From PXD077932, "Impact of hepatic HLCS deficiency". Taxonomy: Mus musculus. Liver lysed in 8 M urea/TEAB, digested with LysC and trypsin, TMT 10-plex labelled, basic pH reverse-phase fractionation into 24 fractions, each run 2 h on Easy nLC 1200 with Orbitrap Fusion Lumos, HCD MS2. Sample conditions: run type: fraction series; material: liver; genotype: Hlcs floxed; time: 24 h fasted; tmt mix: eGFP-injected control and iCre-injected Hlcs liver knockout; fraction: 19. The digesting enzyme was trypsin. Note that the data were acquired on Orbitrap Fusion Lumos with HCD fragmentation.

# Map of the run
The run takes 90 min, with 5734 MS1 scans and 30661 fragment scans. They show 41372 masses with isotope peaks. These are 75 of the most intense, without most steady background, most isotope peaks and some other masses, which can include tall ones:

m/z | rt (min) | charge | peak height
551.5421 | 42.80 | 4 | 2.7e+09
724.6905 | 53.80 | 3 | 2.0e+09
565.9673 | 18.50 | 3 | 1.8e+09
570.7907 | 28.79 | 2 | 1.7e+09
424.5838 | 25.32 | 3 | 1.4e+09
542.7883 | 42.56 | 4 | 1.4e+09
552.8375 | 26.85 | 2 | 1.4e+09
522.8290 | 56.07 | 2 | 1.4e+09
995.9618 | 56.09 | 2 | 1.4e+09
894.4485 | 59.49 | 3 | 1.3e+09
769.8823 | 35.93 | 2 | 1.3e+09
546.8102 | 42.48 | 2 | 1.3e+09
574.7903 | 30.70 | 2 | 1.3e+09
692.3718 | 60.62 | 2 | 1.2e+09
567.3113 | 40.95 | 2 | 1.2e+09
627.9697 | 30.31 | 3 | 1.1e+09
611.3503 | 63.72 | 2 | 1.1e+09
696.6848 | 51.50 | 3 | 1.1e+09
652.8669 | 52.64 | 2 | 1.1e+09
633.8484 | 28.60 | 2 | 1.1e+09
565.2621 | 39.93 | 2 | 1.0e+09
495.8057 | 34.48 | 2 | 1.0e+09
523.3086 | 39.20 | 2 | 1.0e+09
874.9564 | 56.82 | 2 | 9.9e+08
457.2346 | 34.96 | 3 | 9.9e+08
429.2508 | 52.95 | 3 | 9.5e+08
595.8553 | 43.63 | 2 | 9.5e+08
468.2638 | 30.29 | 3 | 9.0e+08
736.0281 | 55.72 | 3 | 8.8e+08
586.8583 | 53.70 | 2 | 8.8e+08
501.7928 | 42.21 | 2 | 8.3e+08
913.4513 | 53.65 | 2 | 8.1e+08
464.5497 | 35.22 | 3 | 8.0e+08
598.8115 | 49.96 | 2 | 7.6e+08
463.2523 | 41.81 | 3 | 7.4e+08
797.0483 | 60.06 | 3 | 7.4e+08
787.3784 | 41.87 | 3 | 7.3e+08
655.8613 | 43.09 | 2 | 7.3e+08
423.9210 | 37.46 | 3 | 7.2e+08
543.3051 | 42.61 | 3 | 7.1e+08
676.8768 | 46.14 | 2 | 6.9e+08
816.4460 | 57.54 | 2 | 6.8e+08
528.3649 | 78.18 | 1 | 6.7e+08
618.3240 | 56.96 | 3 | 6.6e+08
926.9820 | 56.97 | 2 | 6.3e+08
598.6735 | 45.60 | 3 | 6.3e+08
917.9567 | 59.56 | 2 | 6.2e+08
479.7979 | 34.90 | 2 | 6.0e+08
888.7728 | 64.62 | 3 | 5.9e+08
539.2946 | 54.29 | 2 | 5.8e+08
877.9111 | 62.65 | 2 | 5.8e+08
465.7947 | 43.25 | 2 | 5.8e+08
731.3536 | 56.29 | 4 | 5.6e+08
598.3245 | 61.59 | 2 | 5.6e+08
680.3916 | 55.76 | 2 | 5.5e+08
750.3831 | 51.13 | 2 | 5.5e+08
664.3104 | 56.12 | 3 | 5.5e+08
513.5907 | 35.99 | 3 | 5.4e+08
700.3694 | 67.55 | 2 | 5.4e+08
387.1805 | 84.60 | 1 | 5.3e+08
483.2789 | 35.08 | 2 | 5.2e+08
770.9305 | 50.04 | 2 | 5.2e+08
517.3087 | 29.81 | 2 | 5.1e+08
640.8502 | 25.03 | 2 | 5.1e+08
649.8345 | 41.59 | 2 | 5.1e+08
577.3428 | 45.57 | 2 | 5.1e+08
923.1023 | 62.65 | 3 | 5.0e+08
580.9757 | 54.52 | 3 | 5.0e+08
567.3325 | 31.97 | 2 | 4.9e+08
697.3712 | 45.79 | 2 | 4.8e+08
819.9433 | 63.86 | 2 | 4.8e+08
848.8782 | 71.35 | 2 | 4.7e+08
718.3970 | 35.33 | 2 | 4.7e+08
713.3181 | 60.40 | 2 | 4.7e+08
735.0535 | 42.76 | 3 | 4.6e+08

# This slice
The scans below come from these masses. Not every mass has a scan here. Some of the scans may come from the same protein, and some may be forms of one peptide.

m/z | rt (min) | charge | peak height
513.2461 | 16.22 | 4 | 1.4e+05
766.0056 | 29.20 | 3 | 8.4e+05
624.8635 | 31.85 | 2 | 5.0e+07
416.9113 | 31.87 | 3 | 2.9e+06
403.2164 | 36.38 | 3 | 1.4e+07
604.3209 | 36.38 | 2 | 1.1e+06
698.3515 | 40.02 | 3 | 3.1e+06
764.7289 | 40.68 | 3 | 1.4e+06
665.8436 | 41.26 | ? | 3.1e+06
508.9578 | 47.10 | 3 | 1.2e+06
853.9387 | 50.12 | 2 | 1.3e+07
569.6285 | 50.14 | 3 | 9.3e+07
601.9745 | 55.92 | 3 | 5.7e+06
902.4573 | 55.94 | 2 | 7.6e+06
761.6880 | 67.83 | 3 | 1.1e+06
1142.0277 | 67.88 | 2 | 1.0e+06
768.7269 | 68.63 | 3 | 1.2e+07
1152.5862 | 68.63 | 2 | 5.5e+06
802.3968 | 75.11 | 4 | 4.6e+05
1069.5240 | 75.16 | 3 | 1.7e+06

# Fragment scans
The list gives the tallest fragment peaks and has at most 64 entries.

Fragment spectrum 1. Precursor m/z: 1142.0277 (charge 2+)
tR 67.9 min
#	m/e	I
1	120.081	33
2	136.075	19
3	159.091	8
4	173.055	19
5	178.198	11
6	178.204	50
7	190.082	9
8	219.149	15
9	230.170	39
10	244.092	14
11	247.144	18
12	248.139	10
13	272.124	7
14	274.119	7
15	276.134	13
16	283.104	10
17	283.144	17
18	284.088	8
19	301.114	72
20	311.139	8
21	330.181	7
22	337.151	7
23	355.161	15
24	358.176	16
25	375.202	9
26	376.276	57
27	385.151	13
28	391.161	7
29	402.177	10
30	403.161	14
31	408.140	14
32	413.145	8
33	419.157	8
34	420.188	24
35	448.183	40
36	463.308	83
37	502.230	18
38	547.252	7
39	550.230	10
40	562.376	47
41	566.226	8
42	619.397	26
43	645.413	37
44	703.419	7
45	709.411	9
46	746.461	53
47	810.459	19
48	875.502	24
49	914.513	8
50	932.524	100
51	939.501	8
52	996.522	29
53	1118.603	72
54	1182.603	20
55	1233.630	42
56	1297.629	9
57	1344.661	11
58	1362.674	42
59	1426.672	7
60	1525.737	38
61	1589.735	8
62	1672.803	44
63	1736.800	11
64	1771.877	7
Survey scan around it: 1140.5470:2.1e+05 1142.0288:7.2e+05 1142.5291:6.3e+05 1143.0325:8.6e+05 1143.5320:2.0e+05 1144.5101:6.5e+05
Assignments:
Imm-F: 120.081
Imm-Y: 136.075
Imm-W: 159.091
b2: 173.055
intact tag: 230.170
b3-H2O: 283.104
b3-NH3: 284.088
b3: 301.114
internal QFV: 375.202
y1: 376.276
internal DQF: 391.161
internal YED: 408.140
a4: 420.188
b4: 448.183
y2: 463.308
b5: 547.252
y3: 562.376
y4-CH4SO: 645.413
y4: 709.411
y5-CH4SO: 746.461
y5: 810.459
y6-CH4SO: 875.502
y7-CH4SO: 932.524
y6: 939.501
y7: 996.522
y8-CH4SO: 1118.603
y8: 1182.603
y9-CH4SO: 1233.630
y9: 1297.629
y10-CH4SO: 1362.674
y10: 1426.672
y11-CH4SO: 1525.737
y11: 1589.735
y12-CH4SO: 1672.803
y12: 1736.800
y13-CH4SO: 1771.877
Best match: GDQFVFYEDWGETM(ox)VSK(tmt) (99%)
Source protein: Acylamino-acid-releasing enzyme (Apeh, Q8R146)

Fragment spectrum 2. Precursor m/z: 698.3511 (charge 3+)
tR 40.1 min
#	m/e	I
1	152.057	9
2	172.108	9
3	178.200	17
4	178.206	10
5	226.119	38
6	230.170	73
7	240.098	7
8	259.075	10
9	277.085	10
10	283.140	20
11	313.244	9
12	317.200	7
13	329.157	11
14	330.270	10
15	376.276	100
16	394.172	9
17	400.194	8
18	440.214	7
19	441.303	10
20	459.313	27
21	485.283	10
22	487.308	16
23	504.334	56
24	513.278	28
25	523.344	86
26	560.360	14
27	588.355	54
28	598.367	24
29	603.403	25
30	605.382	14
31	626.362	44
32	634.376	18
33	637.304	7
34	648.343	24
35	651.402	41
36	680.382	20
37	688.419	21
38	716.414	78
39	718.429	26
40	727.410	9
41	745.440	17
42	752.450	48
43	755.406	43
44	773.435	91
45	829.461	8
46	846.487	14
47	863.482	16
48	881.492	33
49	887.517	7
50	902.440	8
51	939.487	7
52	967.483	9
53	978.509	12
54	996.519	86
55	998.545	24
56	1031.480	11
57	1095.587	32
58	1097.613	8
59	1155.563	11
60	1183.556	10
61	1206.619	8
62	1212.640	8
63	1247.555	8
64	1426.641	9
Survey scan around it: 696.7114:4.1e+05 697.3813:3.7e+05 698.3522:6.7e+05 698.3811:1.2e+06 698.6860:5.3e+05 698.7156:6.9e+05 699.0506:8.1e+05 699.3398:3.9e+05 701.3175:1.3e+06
Assignments:
intact tag: 230.170
b3: 329.157
y1: 376.276
b4: 400.194
a5: 485.283
y2-NH3: 487.308
y2: 504.334
b5: 513.278
a6: 598.367
y3: 603.403
b6: 626.362
y4: 718.429
a7: 727.410
b7: 755.406
y5-NH3: 829.461
y5: 846.487
b8: 902.440
b9-CH4SO: 967.483
b9: 1031.480
b11-CH4SO: 1183.556
b11: 1247.555
b13-CH4SO: 1426.641
Best match: RGDALIEM(ox)ESEQDVQK(tmt) (99%)
Source protein: G-rich sequence factor 1 (Grsf1, Q8C5Q4)

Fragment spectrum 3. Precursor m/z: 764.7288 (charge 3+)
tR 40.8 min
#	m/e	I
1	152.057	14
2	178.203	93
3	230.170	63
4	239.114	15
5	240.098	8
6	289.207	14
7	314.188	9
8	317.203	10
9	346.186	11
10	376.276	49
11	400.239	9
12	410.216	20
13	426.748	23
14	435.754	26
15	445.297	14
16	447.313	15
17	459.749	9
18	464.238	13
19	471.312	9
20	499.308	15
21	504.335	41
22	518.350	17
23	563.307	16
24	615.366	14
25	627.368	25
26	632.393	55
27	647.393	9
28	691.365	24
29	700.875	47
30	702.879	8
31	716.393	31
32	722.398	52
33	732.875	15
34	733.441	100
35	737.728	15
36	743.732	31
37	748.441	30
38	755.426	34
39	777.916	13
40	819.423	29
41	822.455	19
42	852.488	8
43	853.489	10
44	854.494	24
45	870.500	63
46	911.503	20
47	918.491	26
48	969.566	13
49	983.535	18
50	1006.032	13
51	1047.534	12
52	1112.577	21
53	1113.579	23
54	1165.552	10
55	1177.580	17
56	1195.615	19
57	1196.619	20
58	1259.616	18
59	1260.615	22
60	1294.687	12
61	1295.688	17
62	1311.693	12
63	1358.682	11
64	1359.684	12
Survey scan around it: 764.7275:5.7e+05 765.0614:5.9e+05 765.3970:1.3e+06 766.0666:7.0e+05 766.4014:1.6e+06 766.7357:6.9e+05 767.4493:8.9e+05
Assignments:
intact tag: 230.170
a1: 289.207
b1: 317.203
y1: 376.276
b2-CH4SO: 400.239
y5-H2O^2+: 426.748
y5^2+: 435.754
b2: 464.238
b3-CH4SO: 499.308
y2: 504.335
b3: 563.307
y3-NH3: 615.366
b4-CH4SO: 627.368
y3: 632.393
b4: 691.365
y4: 733.441
b5-CH4SO: 755.426
b5: 819.423
y5-H2O: 852.488
b6-CH4SO: 854.494
y5: 870.500
b6: 918.491
y6: 969.566
b7-CH4SO: 983.535
b7: 1047.534
b8-CH4SO: 1112.577
b8-CH4SO isotope: 1113.579
b9-CH4SO: 1259.616
b9-CH4SO isotope: 1260.615
b10-CH4SO: 1358.682
b10-CH4SO isotope: 1359.684
Best match: (tmt)-SM(ox)VQQVEEM(ox)VHTQQK(tmt) (99%)
Source protein: Palmdelphin (Palmd, Q9JHU2)

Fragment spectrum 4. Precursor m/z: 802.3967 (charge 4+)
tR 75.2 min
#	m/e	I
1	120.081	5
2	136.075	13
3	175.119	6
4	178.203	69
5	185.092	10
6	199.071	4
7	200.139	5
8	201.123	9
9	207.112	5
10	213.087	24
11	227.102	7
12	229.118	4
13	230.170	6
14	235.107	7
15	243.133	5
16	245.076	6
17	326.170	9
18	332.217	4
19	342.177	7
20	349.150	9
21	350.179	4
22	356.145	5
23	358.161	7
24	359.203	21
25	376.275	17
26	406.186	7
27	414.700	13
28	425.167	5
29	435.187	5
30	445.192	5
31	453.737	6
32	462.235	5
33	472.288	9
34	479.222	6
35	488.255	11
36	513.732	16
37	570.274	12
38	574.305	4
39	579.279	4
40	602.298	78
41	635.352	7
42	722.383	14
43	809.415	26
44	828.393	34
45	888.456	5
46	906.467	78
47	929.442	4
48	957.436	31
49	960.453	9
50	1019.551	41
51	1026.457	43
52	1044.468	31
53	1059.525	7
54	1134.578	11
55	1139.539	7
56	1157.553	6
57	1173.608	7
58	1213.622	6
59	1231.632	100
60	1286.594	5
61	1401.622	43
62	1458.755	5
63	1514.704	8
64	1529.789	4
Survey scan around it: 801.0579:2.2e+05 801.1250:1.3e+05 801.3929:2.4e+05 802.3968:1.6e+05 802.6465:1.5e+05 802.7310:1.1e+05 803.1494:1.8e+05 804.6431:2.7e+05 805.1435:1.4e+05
Assignments:
Imm-Y: 136.075
y1: 175.119
internal PS: 185.092
internal SI: 201.123
internal YA-CO: 207.112
internal PD: 213.087
internal PE: 227.102
internal DI: 229.118
intact tag: 230.170
internal YA: 235.107
internal IE: 243.133
internal ED: 245.076
internal IPD: 326.170
y3-NH3: 342.177
internal YAN: 349.150
internal PEE: 356.145
internal IED: 358.161
y3: 359.203
internal PSSY: 435.187
internal SIED: 445.192
y8^2+: 453.737
internal IYAN: 462.235
y4: 472.288
b2: 488.255
a3: 574.305
b3: 602.298
y5: 635.352
y6: 722.383
y7: 809.415
b5: 828.393
y8-H2O: 888.456
y8: 906.467
a6: 929.442
b6: 957.436
y9: 1019.551
b7-H2O: 1026.457
b7: 1044.468
y10: 1134.578
b8-H2O: 1139.539
b8: 1157.553
y11-H2O: 1213.622
y11: 1231.632
b9: 1286.594
b10: 1401.622
y13: 1458.755
b11: 1514.704
y14: 1529.789
Best match: (tmt)-EENPEESIEDIYANIPDLPSSYIPSR (99%)
Source protein: Palmdelphin (Palmd, Q9JHU2)

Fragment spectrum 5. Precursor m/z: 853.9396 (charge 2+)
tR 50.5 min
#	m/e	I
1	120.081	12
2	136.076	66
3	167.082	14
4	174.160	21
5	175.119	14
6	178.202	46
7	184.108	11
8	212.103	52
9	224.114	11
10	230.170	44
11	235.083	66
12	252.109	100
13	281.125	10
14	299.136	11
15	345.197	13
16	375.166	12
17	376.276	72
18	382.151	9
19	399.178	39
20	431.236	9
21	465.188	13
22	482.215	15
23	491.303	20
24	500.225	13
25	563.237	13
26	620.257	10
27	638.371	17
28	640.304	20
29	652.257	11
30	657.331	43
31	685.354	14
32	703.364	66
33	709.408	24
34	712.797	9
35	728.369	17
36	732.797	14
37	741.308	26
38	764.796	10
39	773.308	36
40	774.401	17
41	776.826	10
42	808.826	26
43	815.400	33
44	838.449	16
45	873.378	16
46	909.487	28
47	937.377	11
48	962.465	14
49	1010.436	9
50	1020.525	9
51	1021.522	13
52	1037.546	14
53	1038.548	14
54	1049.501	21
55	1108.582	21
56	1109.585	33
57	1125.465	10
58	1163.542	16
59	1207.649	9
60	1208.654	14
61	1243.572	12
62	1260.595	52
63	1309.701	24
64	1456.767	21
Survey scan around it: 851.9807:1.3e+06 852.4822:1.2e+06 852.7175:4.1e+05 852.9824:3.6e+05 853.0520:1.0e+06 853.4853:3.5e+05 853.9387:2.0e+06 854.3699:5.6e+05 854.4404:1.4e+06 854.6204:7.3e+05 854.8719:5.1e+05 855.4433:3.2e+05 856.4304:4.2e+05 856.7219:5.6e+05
Assignments:
Imm-F: 120.081
a2: 224.114
intact tag: 230.170
b2-NH3: 235.083
b2: 252.109
y1: 376.276
b3-NH3: 382.151
b3: 399.178
b4-H2O: 482.215
y2: 491.303
b4: 500.225
y3: 638.371
y4: 709.408
y5: 838.449
y6: 909.487
y7-NH3: 1020.525
y7: 1037.546
y7 isotope: 1038.548
y8: 1108.582
y9: 1207.649
y9 isotope: 1208.654
Best match: NHFTVAQAEAFDK(tmt) (99%)
Source protein: Sulfotransferase 2A8 (Sult2a8, Q8BGL3) (or a close relative)

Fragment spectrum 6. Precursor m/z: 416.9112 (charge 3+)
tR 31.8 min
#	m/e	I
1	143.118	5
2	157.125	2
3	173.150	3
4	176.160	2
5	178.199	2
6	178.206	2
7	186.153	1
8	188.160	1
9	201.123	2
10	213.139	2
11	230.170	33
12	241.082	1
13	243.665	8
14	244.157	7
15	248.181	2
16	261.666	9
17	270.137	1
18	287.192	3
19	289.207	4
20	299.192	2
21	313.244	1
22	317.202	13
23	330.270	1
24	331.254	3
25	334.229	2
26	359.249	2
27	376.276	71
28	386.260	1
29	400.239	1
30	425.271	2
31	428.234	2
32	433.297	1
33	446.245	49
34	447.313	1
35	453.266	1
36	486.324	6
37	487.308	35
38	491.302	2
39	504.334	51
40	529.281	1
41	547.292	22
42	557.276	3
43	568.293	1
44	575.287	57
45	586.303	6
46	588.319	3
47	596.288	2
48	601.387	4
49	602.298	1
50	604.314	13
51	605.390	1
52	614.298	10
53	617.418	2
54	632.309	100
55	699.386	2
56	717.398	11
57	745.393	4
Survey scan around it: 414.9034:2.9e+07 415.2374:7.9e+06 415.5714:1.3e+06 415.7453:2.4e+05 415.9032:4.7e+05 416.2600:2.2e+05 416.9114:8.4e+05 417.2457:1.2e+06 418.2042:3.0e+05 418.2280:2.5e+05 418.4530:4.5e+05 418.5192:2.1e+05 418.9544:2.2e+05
Assignments:
intact tag: 230.170
y2-NH3^2+: 244.157
a1: 289.207
b1: 317.202
y1-NH3: 359.249
y1: 376.276
b2-H2O: 428.234
b2: 446.245
y2-H2O: 486.324
y2-NH3: 487.308
y2: 504.334
a3: 547.292
b3-H2O: 557.276
b3: 575.287
a4: 604.314
b4-H2O: 614.298
y3: 617.418
b4: 632.309
a5: 717.398
b5: 745.393
Best match: (tmt)-SEEGLQK(tmt) (99%)
Source protein: 11-beta-hydroxysteroid dehydrogenase 1 (Hsd11b1, P50172)

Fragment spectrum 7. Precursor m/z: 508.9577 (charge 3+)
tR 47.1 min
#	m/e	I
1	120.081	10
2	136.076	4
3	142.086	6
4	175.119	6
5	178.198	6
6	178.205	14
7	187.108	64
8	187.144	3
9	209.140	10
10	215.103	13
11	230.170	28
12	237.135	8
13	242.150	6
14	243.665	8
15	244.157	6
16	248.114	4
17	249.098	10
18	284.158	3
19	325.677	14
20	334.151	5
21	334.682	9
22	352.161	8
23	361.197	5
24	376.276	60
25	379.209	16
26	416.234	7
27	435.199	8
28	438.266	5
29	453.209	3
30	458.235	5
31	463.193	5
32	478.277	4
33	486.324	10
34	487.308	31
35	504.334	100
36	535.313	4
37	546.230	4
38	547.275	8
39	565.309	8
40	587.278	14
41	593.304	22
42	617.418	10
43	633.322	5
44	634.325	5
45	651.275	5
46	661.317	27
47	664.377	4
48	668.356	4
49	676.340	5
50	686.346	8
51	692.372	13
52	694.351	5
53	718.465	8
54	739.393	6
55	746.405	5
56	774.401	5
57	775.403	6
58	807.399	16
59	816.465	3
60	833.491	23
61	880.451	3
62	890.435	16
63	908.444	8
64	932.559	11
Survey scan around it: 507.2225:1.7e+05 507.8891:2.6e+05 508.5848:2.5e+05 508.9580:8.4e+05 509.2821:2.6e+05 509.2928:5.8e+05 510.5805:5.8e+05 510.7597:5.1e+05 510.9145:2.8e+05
Assignments:
a2: 187.108
internal HV-CO: 209.140
b2: 215.103
intact tag: 230.170
internal HV: 237.135
internal LQ: 242.150
y2-NH3^2+: 244.157
internal HVD: 352.161
y1: 376.276
internal LQH: 379.209
internal HVDT: 453.209
internal VLQH: 478.277
y2-H2O: 486.324
y2-NH3: 487.308
y2: 504.334
y7^2+: 535.313
a5: 565.309
b5: 593.304
y3: 617.418
a6: 664.377
b6: 692.372
y4: 718.465
b7: 807.399
y5-NH3: 816.465
y5: 833.491
a8: 880.451
b8-H2O: 890.435
b8: 908.444
y6: 932.559
Best match: DVLQHVDTIQK(tmt) (99%)
Source protein: Monoglyceride lipase (Mgll, O35678)

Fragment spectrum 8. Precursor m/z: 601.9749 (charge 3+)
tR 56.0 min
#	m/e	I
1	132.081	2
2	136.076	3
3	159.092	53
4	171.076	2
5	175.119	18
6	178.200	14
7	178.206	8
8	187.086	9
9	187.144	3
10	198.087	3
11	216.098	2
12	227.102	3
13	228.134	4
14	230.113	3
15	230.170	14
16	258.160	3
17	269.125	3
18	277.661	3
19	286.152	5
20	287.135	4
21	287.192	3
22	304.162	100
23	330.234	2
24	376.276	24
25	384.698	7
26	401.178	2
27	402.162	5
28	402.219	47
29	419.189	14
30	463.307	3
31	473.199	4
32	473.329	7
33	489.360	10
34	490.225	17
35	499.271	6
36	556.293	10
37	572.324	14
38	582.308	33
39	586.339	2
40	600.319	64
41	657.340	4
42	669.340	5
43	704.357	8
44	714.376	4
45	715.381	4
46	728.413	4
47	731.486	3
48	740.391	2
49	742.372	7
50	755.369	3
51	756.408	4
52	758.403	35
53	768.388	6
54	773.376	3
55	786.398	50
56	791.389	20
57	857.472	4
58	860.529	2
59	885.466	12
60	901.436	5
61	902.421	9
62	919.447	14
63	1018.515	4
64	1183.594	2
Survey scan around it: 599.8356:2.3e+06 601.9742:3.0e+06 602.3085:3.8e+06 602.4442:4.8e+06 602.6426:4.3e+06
Assignments:
Imm-W: 159.092
y1: 175.119
internal QS-H2O: 198.087
internal QS: 216.098
internal VQ: 228.134
intact tag: 230.170
y2-H2O: 286.152
y2-NH3: 287.135
b1: 287.192
y2: 304.162
y3-H2O: 401.178
y3-NH3: 402.162
b2: 402.219
y3: 419.189
y4-NH3: 473.199
y4: 490.225
b3: 499.271
a4: 572.324
b4-H2O: 582.308
b4: 600.319
y6: 704.357
a5: 758.403
b5-H2O: 768.388
y7-H2O: 773.376
b5: 786.398
y7: 791.389
a6: 857.472
b6: 885.466
y8-H2O: 901.436
y8-NH3: 902.421
y8: 919.447
y9: 1018.515
b9-H2O: 1183.594
Best match: (tmt)-GDPTWVQSTIAN(deam)ER (99%)
Source protein: Sulfotransferase 2A8 (Sult2a8, Q8BGL3)

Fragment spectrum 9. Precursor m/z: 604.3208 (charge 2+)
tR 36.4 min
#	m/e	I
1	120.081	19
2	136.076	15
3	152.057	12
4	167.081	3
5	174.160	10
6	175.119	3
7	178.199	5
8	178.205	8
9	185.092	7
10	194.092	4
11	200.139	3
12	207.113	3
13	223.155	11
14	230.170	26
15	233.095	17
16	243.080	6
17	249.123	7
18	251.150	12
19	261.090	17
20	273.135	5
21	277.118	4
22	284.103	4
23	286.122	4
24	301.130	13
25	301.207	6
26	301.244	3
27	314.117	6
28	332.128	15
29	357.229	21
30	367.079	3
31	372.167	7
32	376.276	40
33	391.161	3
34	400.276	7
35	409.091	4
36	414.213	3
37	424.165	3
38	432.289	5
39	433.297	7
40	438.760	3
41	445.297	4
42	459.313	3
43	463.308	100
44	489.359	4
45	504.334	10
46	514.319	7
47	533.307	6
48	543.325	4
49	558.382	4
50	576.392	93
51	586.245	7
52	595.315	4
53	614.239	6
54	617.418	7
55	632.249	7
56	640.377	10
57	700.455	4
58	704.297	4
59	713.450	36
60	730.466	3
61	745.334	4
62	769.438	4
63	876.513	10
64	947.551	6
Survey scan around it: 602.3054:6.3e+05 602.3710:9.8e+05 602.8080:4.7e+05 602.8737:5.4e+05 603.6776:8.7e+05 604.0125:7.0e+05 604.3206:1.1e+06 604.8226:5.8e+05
Assignments:
Imm-Y: 136.076
internal HL-CO: 223.155
intact tag: 230.170
a2: 233.095
b2-H2O: 243.080
internal HL: 251.150
b2: 261.090
internal YH-CO: 273.135
internal YH: 301.130
b3-H2O: 314.117
b3: 332.128
y4^2+: 357.229
internal AYH: 372.167
y1: 376.276
internal YHL: 414.213
y5^2+: 438.760
y2-H2O: 445.297
y2: 463.308
y3-H2O: 558.382
y3: 576.392
precursor-H2O^2+: 595.315
b5-H2O: 614.239
b5: 632.249
y4: 713.450
b6: 745.334
y5: 876.513
y6: 947.551
Best match: EMAYHLSK(tmt) (99%)
Source protein: 11-beta-hydroxysteroid dehydrogenase 1 (Hsd11b1, P50172)

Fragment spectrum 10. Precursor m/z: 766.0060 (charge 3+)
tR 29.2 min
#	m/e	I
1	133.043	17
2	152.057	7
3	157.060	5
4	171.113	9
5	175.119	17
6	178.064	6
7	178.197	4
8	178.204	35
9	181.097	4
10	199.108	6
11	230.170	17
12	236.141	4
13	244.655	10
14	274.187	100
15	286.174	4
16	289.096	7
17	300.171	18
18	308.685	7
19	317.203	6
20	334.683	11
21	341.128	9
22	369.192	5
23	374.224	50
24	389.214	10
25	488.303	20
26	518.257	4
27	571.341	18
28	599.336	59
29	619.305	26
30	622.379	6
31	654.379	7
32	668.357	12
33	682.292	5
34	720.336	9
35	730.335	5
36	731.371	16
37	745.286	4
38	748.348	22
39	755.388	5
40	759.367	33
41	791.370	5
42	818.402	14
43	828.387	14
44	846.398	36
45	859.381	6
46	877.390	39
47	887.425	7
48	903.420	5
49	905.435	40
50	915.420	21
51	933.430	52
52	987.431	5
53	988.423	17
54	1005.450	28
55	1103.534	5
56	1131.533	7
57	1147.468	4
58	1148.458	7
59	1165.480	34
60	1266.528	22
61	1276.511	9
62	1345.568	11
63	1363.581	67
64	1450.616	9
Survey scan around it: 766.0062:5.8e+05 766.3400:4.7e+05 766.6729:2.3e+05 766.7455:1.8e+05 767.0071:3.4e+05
Assignments:
Imm-C(cam): 133.043
internal PT-CO: 171.113
y1: 175.119
internal PT-H2O: 181.097
internal PT: 199.108
intact tag: 230.170
y2: 274.187
internal QC(cam): 289.096
b1: 317.203
b2: 374.224
y3: 389.214
y4: 518.257
a4: 571.341
b4: 599.336
y5: 619.305
y11^2+: 682.292
y6-H2O: 730.335
a5: 731.371
internal PTC(cam)QEE: 745.286
y6: 748.348
b5: 759.367
a6: 818.402
b6-H2O: 828.387
b6: 846.398
y7-H2O: 859.381
y7: 877.390
a7: 905.435
b7-H2O: 915.420
b7: 933.430
y8-H2O: 987.431
y8-NH3: 988.423
y8: 1005.450
a9: 1103.534
b9: 1131.533
y9-H2O: 1147.468
y9-NH3: 1148.458
y9: 1165.480
y10: 1266.528
y11-H2O: 1345.568
y11: 1363.581
y12: 1450.616
Best match: (tmt)-SGPQC(cam)SSPTC(cam)QEETEDVR (99%)
Source protein: Palmdelphin (Palmd, Q9JHU2)

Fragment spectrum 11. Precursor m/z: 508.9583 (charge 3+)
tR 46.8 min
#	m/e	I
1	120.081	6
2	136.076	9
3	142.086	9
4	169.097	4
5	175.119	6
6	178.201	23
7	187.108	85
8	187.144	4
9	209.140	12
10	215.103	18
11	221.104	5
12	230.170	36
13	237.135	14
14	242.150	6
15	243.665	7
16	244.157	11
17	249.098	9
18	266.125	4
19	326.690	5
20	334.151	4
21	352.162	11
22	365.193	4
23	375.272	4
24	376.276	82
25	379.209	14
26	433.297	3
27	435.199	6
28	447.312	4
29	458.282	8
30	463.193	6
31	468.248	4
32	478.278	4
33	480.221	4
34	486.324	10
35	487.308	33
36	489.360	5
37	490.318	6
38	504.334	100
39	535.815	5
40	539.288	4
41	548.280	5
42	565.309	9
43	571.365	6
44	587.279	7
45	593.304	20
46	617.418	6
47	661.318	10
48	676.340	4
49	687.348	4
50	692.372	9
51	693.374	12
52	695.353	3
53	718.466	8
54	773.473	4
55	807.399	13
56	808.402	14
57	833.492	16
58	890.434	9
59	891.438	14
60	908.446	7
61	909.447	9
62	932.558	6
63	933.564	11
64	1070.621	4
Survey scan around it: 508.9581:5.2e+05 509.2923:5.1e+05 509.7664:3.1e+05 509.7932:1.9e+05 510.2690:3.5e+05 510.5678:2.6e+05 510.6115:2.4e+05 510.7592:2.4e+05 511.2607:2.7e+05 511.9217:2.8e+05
The same precursor as scan 7 and at about the same time. Recurring here: scan 7's b7, b8, y1, y2, y3, y4, y5 and y6.
Assignments:
a2: 187.108
internal HV-CO: 209.140
b2: 215.103
intact tag: 230.170
internal HV: 237.135
internal LQ: 242.150
y2-NH3^2+: 244.157
internal QH: 266.125
internal HVD: 352.162
internal QHV: 365.193
y1: 376.276
internal LQH: 379.209
internal VLQH: 478.278
internal QHVD: 480.221
y2-H2O: 486.324
y2-NH3: 487.308
y2: 504.334
a5: 565.309
b5: 593.304
y3: 617.418
b6: 692.372
y4: 718.466
b7: 807.399
y5: 833.492
b8-H2O: 890.434
b8: 908.446
y6: 932.558
Best match: DVLQHVDTIQK(tmt) (99%)
Source protein: Monoglyceride lipase (Mgll, O35678)

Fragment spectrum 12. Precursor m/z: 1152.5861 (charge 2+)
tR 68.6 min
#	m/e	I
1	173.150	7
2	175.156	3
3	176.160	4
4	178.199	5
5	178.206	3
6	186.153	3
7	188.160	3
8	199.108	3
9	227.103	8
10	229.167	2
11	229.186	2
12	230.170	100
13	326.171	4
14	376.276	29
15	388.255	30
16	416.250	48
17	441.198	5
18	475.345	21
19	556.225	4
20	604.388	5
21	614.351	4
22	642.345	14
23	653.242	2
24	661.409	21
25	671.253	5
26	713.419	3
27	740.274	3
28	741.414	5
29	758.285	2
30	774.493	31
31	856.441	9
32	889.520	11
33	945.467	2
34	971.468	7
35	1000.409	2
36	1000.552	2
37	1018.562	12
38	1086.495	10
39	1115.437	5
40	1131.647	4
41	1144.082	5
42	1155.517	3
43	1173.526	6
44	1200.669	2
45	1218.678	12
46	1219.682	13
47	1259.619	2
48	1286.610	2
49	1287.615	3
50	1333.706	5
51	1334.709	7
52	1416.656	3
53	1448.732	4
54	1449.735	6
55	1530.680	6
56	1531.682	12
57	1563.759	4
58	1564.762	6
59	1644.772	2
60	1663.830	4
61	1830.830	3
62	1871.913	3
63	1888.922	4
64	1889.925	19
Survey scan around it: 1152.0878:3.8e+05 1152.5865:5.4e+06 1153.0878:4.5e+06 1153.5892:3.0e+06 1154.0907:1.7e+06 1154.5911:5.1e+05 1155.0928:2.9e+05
Assignments:
internal PE-CO: 199.108
internal PE: 227.103
intact tag: 230.170
internal PEV: 326.171
y1: 376.276
a1: 388.255
b1: 416.250
internal PEVD: 441.198
y2: 475.345
internal PEVDD: 556.225
y3: 604.388
a3: 614.351
b3: 642.345
y4: 661.409
internal PEVDDD: 671.253
a4: 713.419
b4: 741.414
y5: 774.493
b5: 856.441
y6: 889.520
b6: 971.468
y7-H2O: 1000.552
y7: 1018.562
b7: 1086.495
y8: 1131.647
precursor-NH3^2+: 1144.082
b8-H2O: 1155.517
b8: 1173.526
y9-H2O: 1200.669
y9: 1218.678
y9 isotope: 1219.682
b9: 1286.610
y10: 1333.706
y10 isotope: 1334.709
y11: 1448.732
y11 isotope: 1449.735
b11: 1530.680
y12: 1563.759
y12 isotope: 1564.762
y15-NH3: 1871.913
y15: 1888.922
Best match: (tmt)-WPEVDDDSIEDLGEVK(tmt) (99%)
Source protein: Density-regulated protein (Denr, Q9CQJ6)

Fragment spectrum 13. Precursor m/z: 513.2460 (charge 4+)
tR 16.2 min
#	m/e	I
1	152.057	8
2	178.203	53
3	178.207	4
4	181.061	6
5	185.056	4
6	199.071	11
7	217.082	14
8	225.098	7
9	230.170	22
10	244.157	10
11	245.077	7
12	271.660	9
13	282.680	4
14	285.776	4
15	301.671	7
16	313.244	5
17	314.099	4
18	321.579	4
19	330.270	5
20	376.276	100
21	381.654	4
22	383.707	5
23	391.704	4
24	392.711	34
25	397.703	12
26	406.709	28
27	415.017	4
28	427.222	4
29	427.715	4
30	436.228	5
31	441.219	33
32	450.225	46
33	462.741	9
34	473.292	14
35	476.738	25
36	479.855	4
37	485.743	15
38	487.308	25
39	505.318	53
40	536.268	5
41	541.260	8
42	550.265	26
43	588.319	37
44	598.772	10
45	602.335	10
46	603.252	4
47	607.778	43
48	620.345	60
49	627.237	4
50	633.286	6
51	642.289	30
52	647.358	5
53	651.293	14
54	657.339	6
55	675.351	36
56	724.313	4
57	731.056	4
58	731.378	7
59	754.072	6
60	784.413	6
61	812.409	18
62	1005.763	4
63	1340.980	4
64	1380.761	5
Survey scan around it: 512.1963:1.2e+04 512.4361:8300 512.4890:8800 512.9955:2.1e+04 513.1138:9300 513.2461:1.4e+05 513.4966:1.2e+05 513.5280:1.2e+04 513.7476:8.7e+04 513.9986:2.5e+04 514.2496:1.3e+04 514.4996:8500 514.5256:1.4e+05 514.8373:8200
Assignments:
internal SE-H2O: 199.071
internal SE: 217.082
internal SH: 225.098
intact tag: 230.170
y2-H2O^2+: 244.157
internal ED: 245.077
y3-H2O^2+: 301.671
a1: 330.270
y1: 376.276
b5-H2O^2+: 397.703
b5^2+: 406.709
b6-H2O^2+: 441.219
b6^2+: 450.225
b2: 473.292
b7-H2O^2+: 476.738
b7^2+: 485.743
y2-H2O: 487.308
y2: 505.318
b8-H2O^2+: 541.260
b8^2+: 550.265
b3: 588.319
b9-H2O^2+: 598.772
y3-H2O: 602.335
b9^2+: 607.778
y3: 620.345
b10-H2O^2+: 642.289
a4: 647.358
b10^2+: 651.293
b4-H2O: 657.339
b4: 675.351
y4-H2O: 731.378
a5: 784.413
b5: 812.409
Best match: K(tmt)DDSHSAEDSEDEK(tmt) (85%); else (tmt)-KDDSHSAEDSEDEK(tmt) (10%)
The fragments leave the site open.
Source protein: Nuclear ubiquitous casein and cyclin-dependent kinase substrate 1 (Nucks1, Q80XU3)

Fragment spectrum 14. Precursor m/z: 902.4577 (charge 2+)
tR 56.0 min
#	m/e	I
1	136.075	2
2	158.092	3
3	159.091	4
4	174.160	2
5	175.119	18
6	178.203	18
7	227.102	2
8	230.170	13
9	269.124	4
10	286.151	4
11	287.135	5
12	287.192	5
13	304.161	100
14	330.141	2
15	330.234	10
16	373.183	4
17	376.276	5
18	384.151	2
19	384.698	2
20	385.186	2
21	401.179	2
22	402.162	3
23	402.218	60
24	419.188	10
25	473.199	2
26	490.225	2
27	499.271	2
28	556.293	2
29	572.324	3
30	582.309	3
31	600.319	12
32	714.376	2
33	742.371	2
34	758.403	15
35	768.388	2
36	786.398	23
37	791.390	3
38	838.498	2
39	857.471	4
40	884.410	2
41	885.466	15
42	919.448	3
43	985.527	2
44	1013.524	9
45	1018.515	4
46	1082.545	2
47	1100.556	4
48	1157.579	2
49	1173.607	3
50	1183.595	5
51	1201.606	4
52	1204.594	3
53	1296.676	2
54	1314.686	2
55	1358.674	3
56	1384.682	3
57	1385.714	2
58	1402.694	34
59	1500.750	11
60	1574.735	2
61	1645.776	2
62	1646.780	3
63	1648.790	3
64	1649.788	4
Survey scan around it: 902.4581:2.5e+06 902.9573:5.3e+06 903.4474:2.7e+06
Same neutral mass as scan 8, at another charge and at about the same time. Shared peaks include scan 8's b6, y1, y2, y3, y4, y7, y8 and y9.
Assignments:
y1-NH3: 158.092
Imm-W: 159.091
y1: 175.119
intact tag: 230.170
y2-H2O: 286.151
y2-NH3: 287.135
b1: 287.192
y2: 304.161
internal PTW: 385.186
y3-H2O: 401.179
y3-NH3: 402.162
b2: 402.218
y3: 419.188
y4-NH3: 473.199
y4: 490.225
b3: 499.271
a4: 572.324
b4-H2O: 582.309
b4: 600.319
a5: 758.403
b5-H2O: 768.388
b5: 786.398
y7: 791.390
a6: 857.471
b6: 885.466
y8: 919.448
a7: 985.527
b7: 1013.524
y9: 1018.515
b8-H2O: 1082.545
b8: 1100.556
a9: 1173.607
b9-H2O: 1183.595
b9: 1201.606
y10: 1204.594
b10-H2O: 1296.676
b10: 1314.686
y12-H2O: 1384.682
b11: 1385.714
y12: 1402.694
b12: 1500.750
Best match: (tmt)-GDPTWVQSTIAN(deam)ER (99%)
Source protein: Sulfotransferase 2A8 (Sult2a8, Q8BGL3)

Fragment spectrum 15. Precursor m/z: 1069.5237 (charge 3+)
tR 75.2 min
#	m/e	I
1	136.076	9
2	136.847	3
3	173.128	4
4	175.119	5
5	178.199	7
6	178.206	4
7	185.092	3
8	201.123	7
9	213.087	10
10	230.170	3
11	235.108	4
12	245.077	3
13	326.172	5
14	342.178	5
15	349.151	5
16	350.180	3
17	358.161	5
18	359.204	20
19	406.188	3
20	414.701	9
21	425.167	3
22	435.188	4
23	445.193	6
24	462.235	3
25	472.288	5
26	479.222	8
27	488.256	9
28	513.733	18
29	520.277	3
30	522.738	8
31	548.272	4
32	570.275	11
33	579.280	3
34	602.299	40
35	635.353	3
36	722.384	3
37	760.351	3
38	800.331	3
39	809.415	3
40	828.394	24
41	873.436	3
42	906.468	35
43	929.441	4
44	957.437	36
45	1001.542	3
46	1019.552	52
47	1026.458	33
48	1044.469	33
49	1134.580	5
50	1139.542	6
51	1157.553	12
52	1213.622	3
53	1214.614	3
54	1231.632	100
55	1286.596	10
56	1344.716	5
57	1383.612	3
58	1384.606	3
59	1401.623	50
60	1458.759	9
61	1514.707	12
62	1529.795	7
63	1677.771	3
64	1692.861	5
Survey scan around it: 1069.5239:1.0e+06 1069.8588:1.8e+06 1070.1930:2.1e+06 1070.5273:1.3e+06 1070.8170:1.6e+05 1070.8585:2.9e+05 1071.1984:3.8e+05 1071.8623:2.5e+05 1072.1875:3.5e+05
The same neutral mass as scan 4, in a different charge state and at about the same time. Shared peaks include scan 4's y6, y7, y8, y9, y10, y11, y13 and y14.
Assignments:
Imm-Y: 136.076
internal SI-CO: 173.128
y1: 175.119
internal PS: 185.092
internal SI: 201.123
internal PD: 213.087
intact tag: 230.170
internal YA: 235.108
internal ED: 245.077
internal IPD: 326.172
y3-NH3: 342.178
internal YAN: 349.151
internal IED: 358.161
y3: 359.204
internal PSSY: 435.188
internal SIED: 445.193
internal IYAN: 462.235
y4: 472.288
b2: 488.256
internal PSSYI: 548.272
b3: 602.299
y5: 635.353
y6: 722.384
y7: 809.415
b5: 828.394
y8: 906.468
a6: 929.441
b6: 957.437
y9-H2O: 1001.542
y9: 1019.552
b7-H2O: 1026.458
b7: 1044.469
y10: 1134.580
b8-H2O: 1139.542
b8: 1157.553
y11-H2O: 1213.622
y11-NH3: 1214.614
y11: 1231.632
b9: 1286.596
y12: 1344.716
b10-H2O: 1383.612
b10-NH3: 1384.606
b10: 1401.623
y13: 1458.759
b11: 1514.707
y14: 1529.795
b12: 1677.771
y15: 1692.861
Best match: (tmt)-EENPEESIEDIYANIPDLPSSYIPSR (99%)
Source protein: Palmdelphin (Palmd, Q9JHU2)

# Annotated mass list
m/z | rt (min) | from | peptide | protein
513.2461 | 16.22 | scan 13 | K(tmt)DDSHSAEDSEDEK(tmt) (site uncertain) | Nucks1
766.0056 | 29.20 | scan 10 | (tmt)-SGPQC(cam)SSPTC(cam)QEETEDVR | Palmd
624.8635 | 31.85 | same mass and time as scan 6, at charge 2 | (tmt)-SEEGLQK(tmt) | Hsd11b1
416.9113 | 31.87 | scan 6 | (tmt)-SEEGLQK(tmt) | Hsd11b1
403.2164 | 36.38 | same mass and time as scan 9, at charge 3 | EMAYHLSK(tmt) | Hsd11b1
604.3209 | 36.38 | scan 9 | EMAYHLSK(tmt) | Hsd11b1
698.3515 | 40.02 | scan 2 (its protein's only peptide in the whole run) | RGDALIEM(ox)ESEQDVQK(tmt) | Grsf1 (rests on one peptide)
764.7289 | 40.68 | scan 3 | (tmt)-SM(ox)VQQVEEM(ox)VHTQQK(tmt) | Palmd
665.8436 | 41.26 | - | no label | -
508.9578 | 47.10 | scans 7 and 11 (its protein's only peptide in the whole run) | DVLQHVDTIQK(tmt) | Mgll (rests on one peptide)
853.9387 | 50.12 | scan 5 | NHFTVAQAEAFDK(tmt) | Sult2a8 (or a close relative)
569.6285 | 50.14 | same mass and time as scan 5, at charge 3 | NHFTVAQAEAFDK(tmt) | Sult2a8 (or a close relative)
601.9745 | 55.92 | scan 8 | (tmt)-GDPTWVQSTIAN(deam)ER | Sult2a8
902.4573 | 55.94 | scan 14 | (tmt)-GDPTWVQSTIAN(deam)ER | Sult2a8
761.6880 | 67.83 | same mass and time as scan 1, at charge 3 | GDQFVFYEDWGETM(ox)VSK(tmt) | Apeh
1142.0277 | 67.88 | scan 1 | GDQFVFYEDWGETM(ox)VSK(tmt) | Apeh
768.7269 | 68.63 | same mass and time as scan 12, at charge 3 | (tmt)-WPEVDDDSIEDLGEVK(tmt) | Denr
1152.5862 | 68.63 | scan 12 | (tmt)-WPEVDDDSIEDLGEVK(tmt) | Denr
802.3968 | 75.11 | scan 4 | (tmt)-EENPEESIEDIYANIPDLPSSYIPSR | Palmd
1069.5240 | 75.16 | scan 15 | (tmt)-EENPEESIEDIYANIPDLPSSYIPSR | Palmd

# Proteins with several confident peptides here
- Scans 3, 4, 10 and 15: 3 peptides of Palmdelphin (Palmd, Q9JHU2). These scans cover residues 129-154, 331-345 and 379-396 of its 551 residues.
- Scans 5, 8 and 14: 2 peptides of Sulfotransferase 2A8 (Sult2a8, Q8BGL3). These scans cover residues 61-74 and 253-265 of its 282 residues. 1 of the peptides could also come from a close relative.
- Scans 6 and 9: 2 peptides of 11-beta-hydroxysteroid dehydrogenase 1 (Hsd11b1, P50172). These scans cover residues 49-56 and 67-73 of its 292 residues.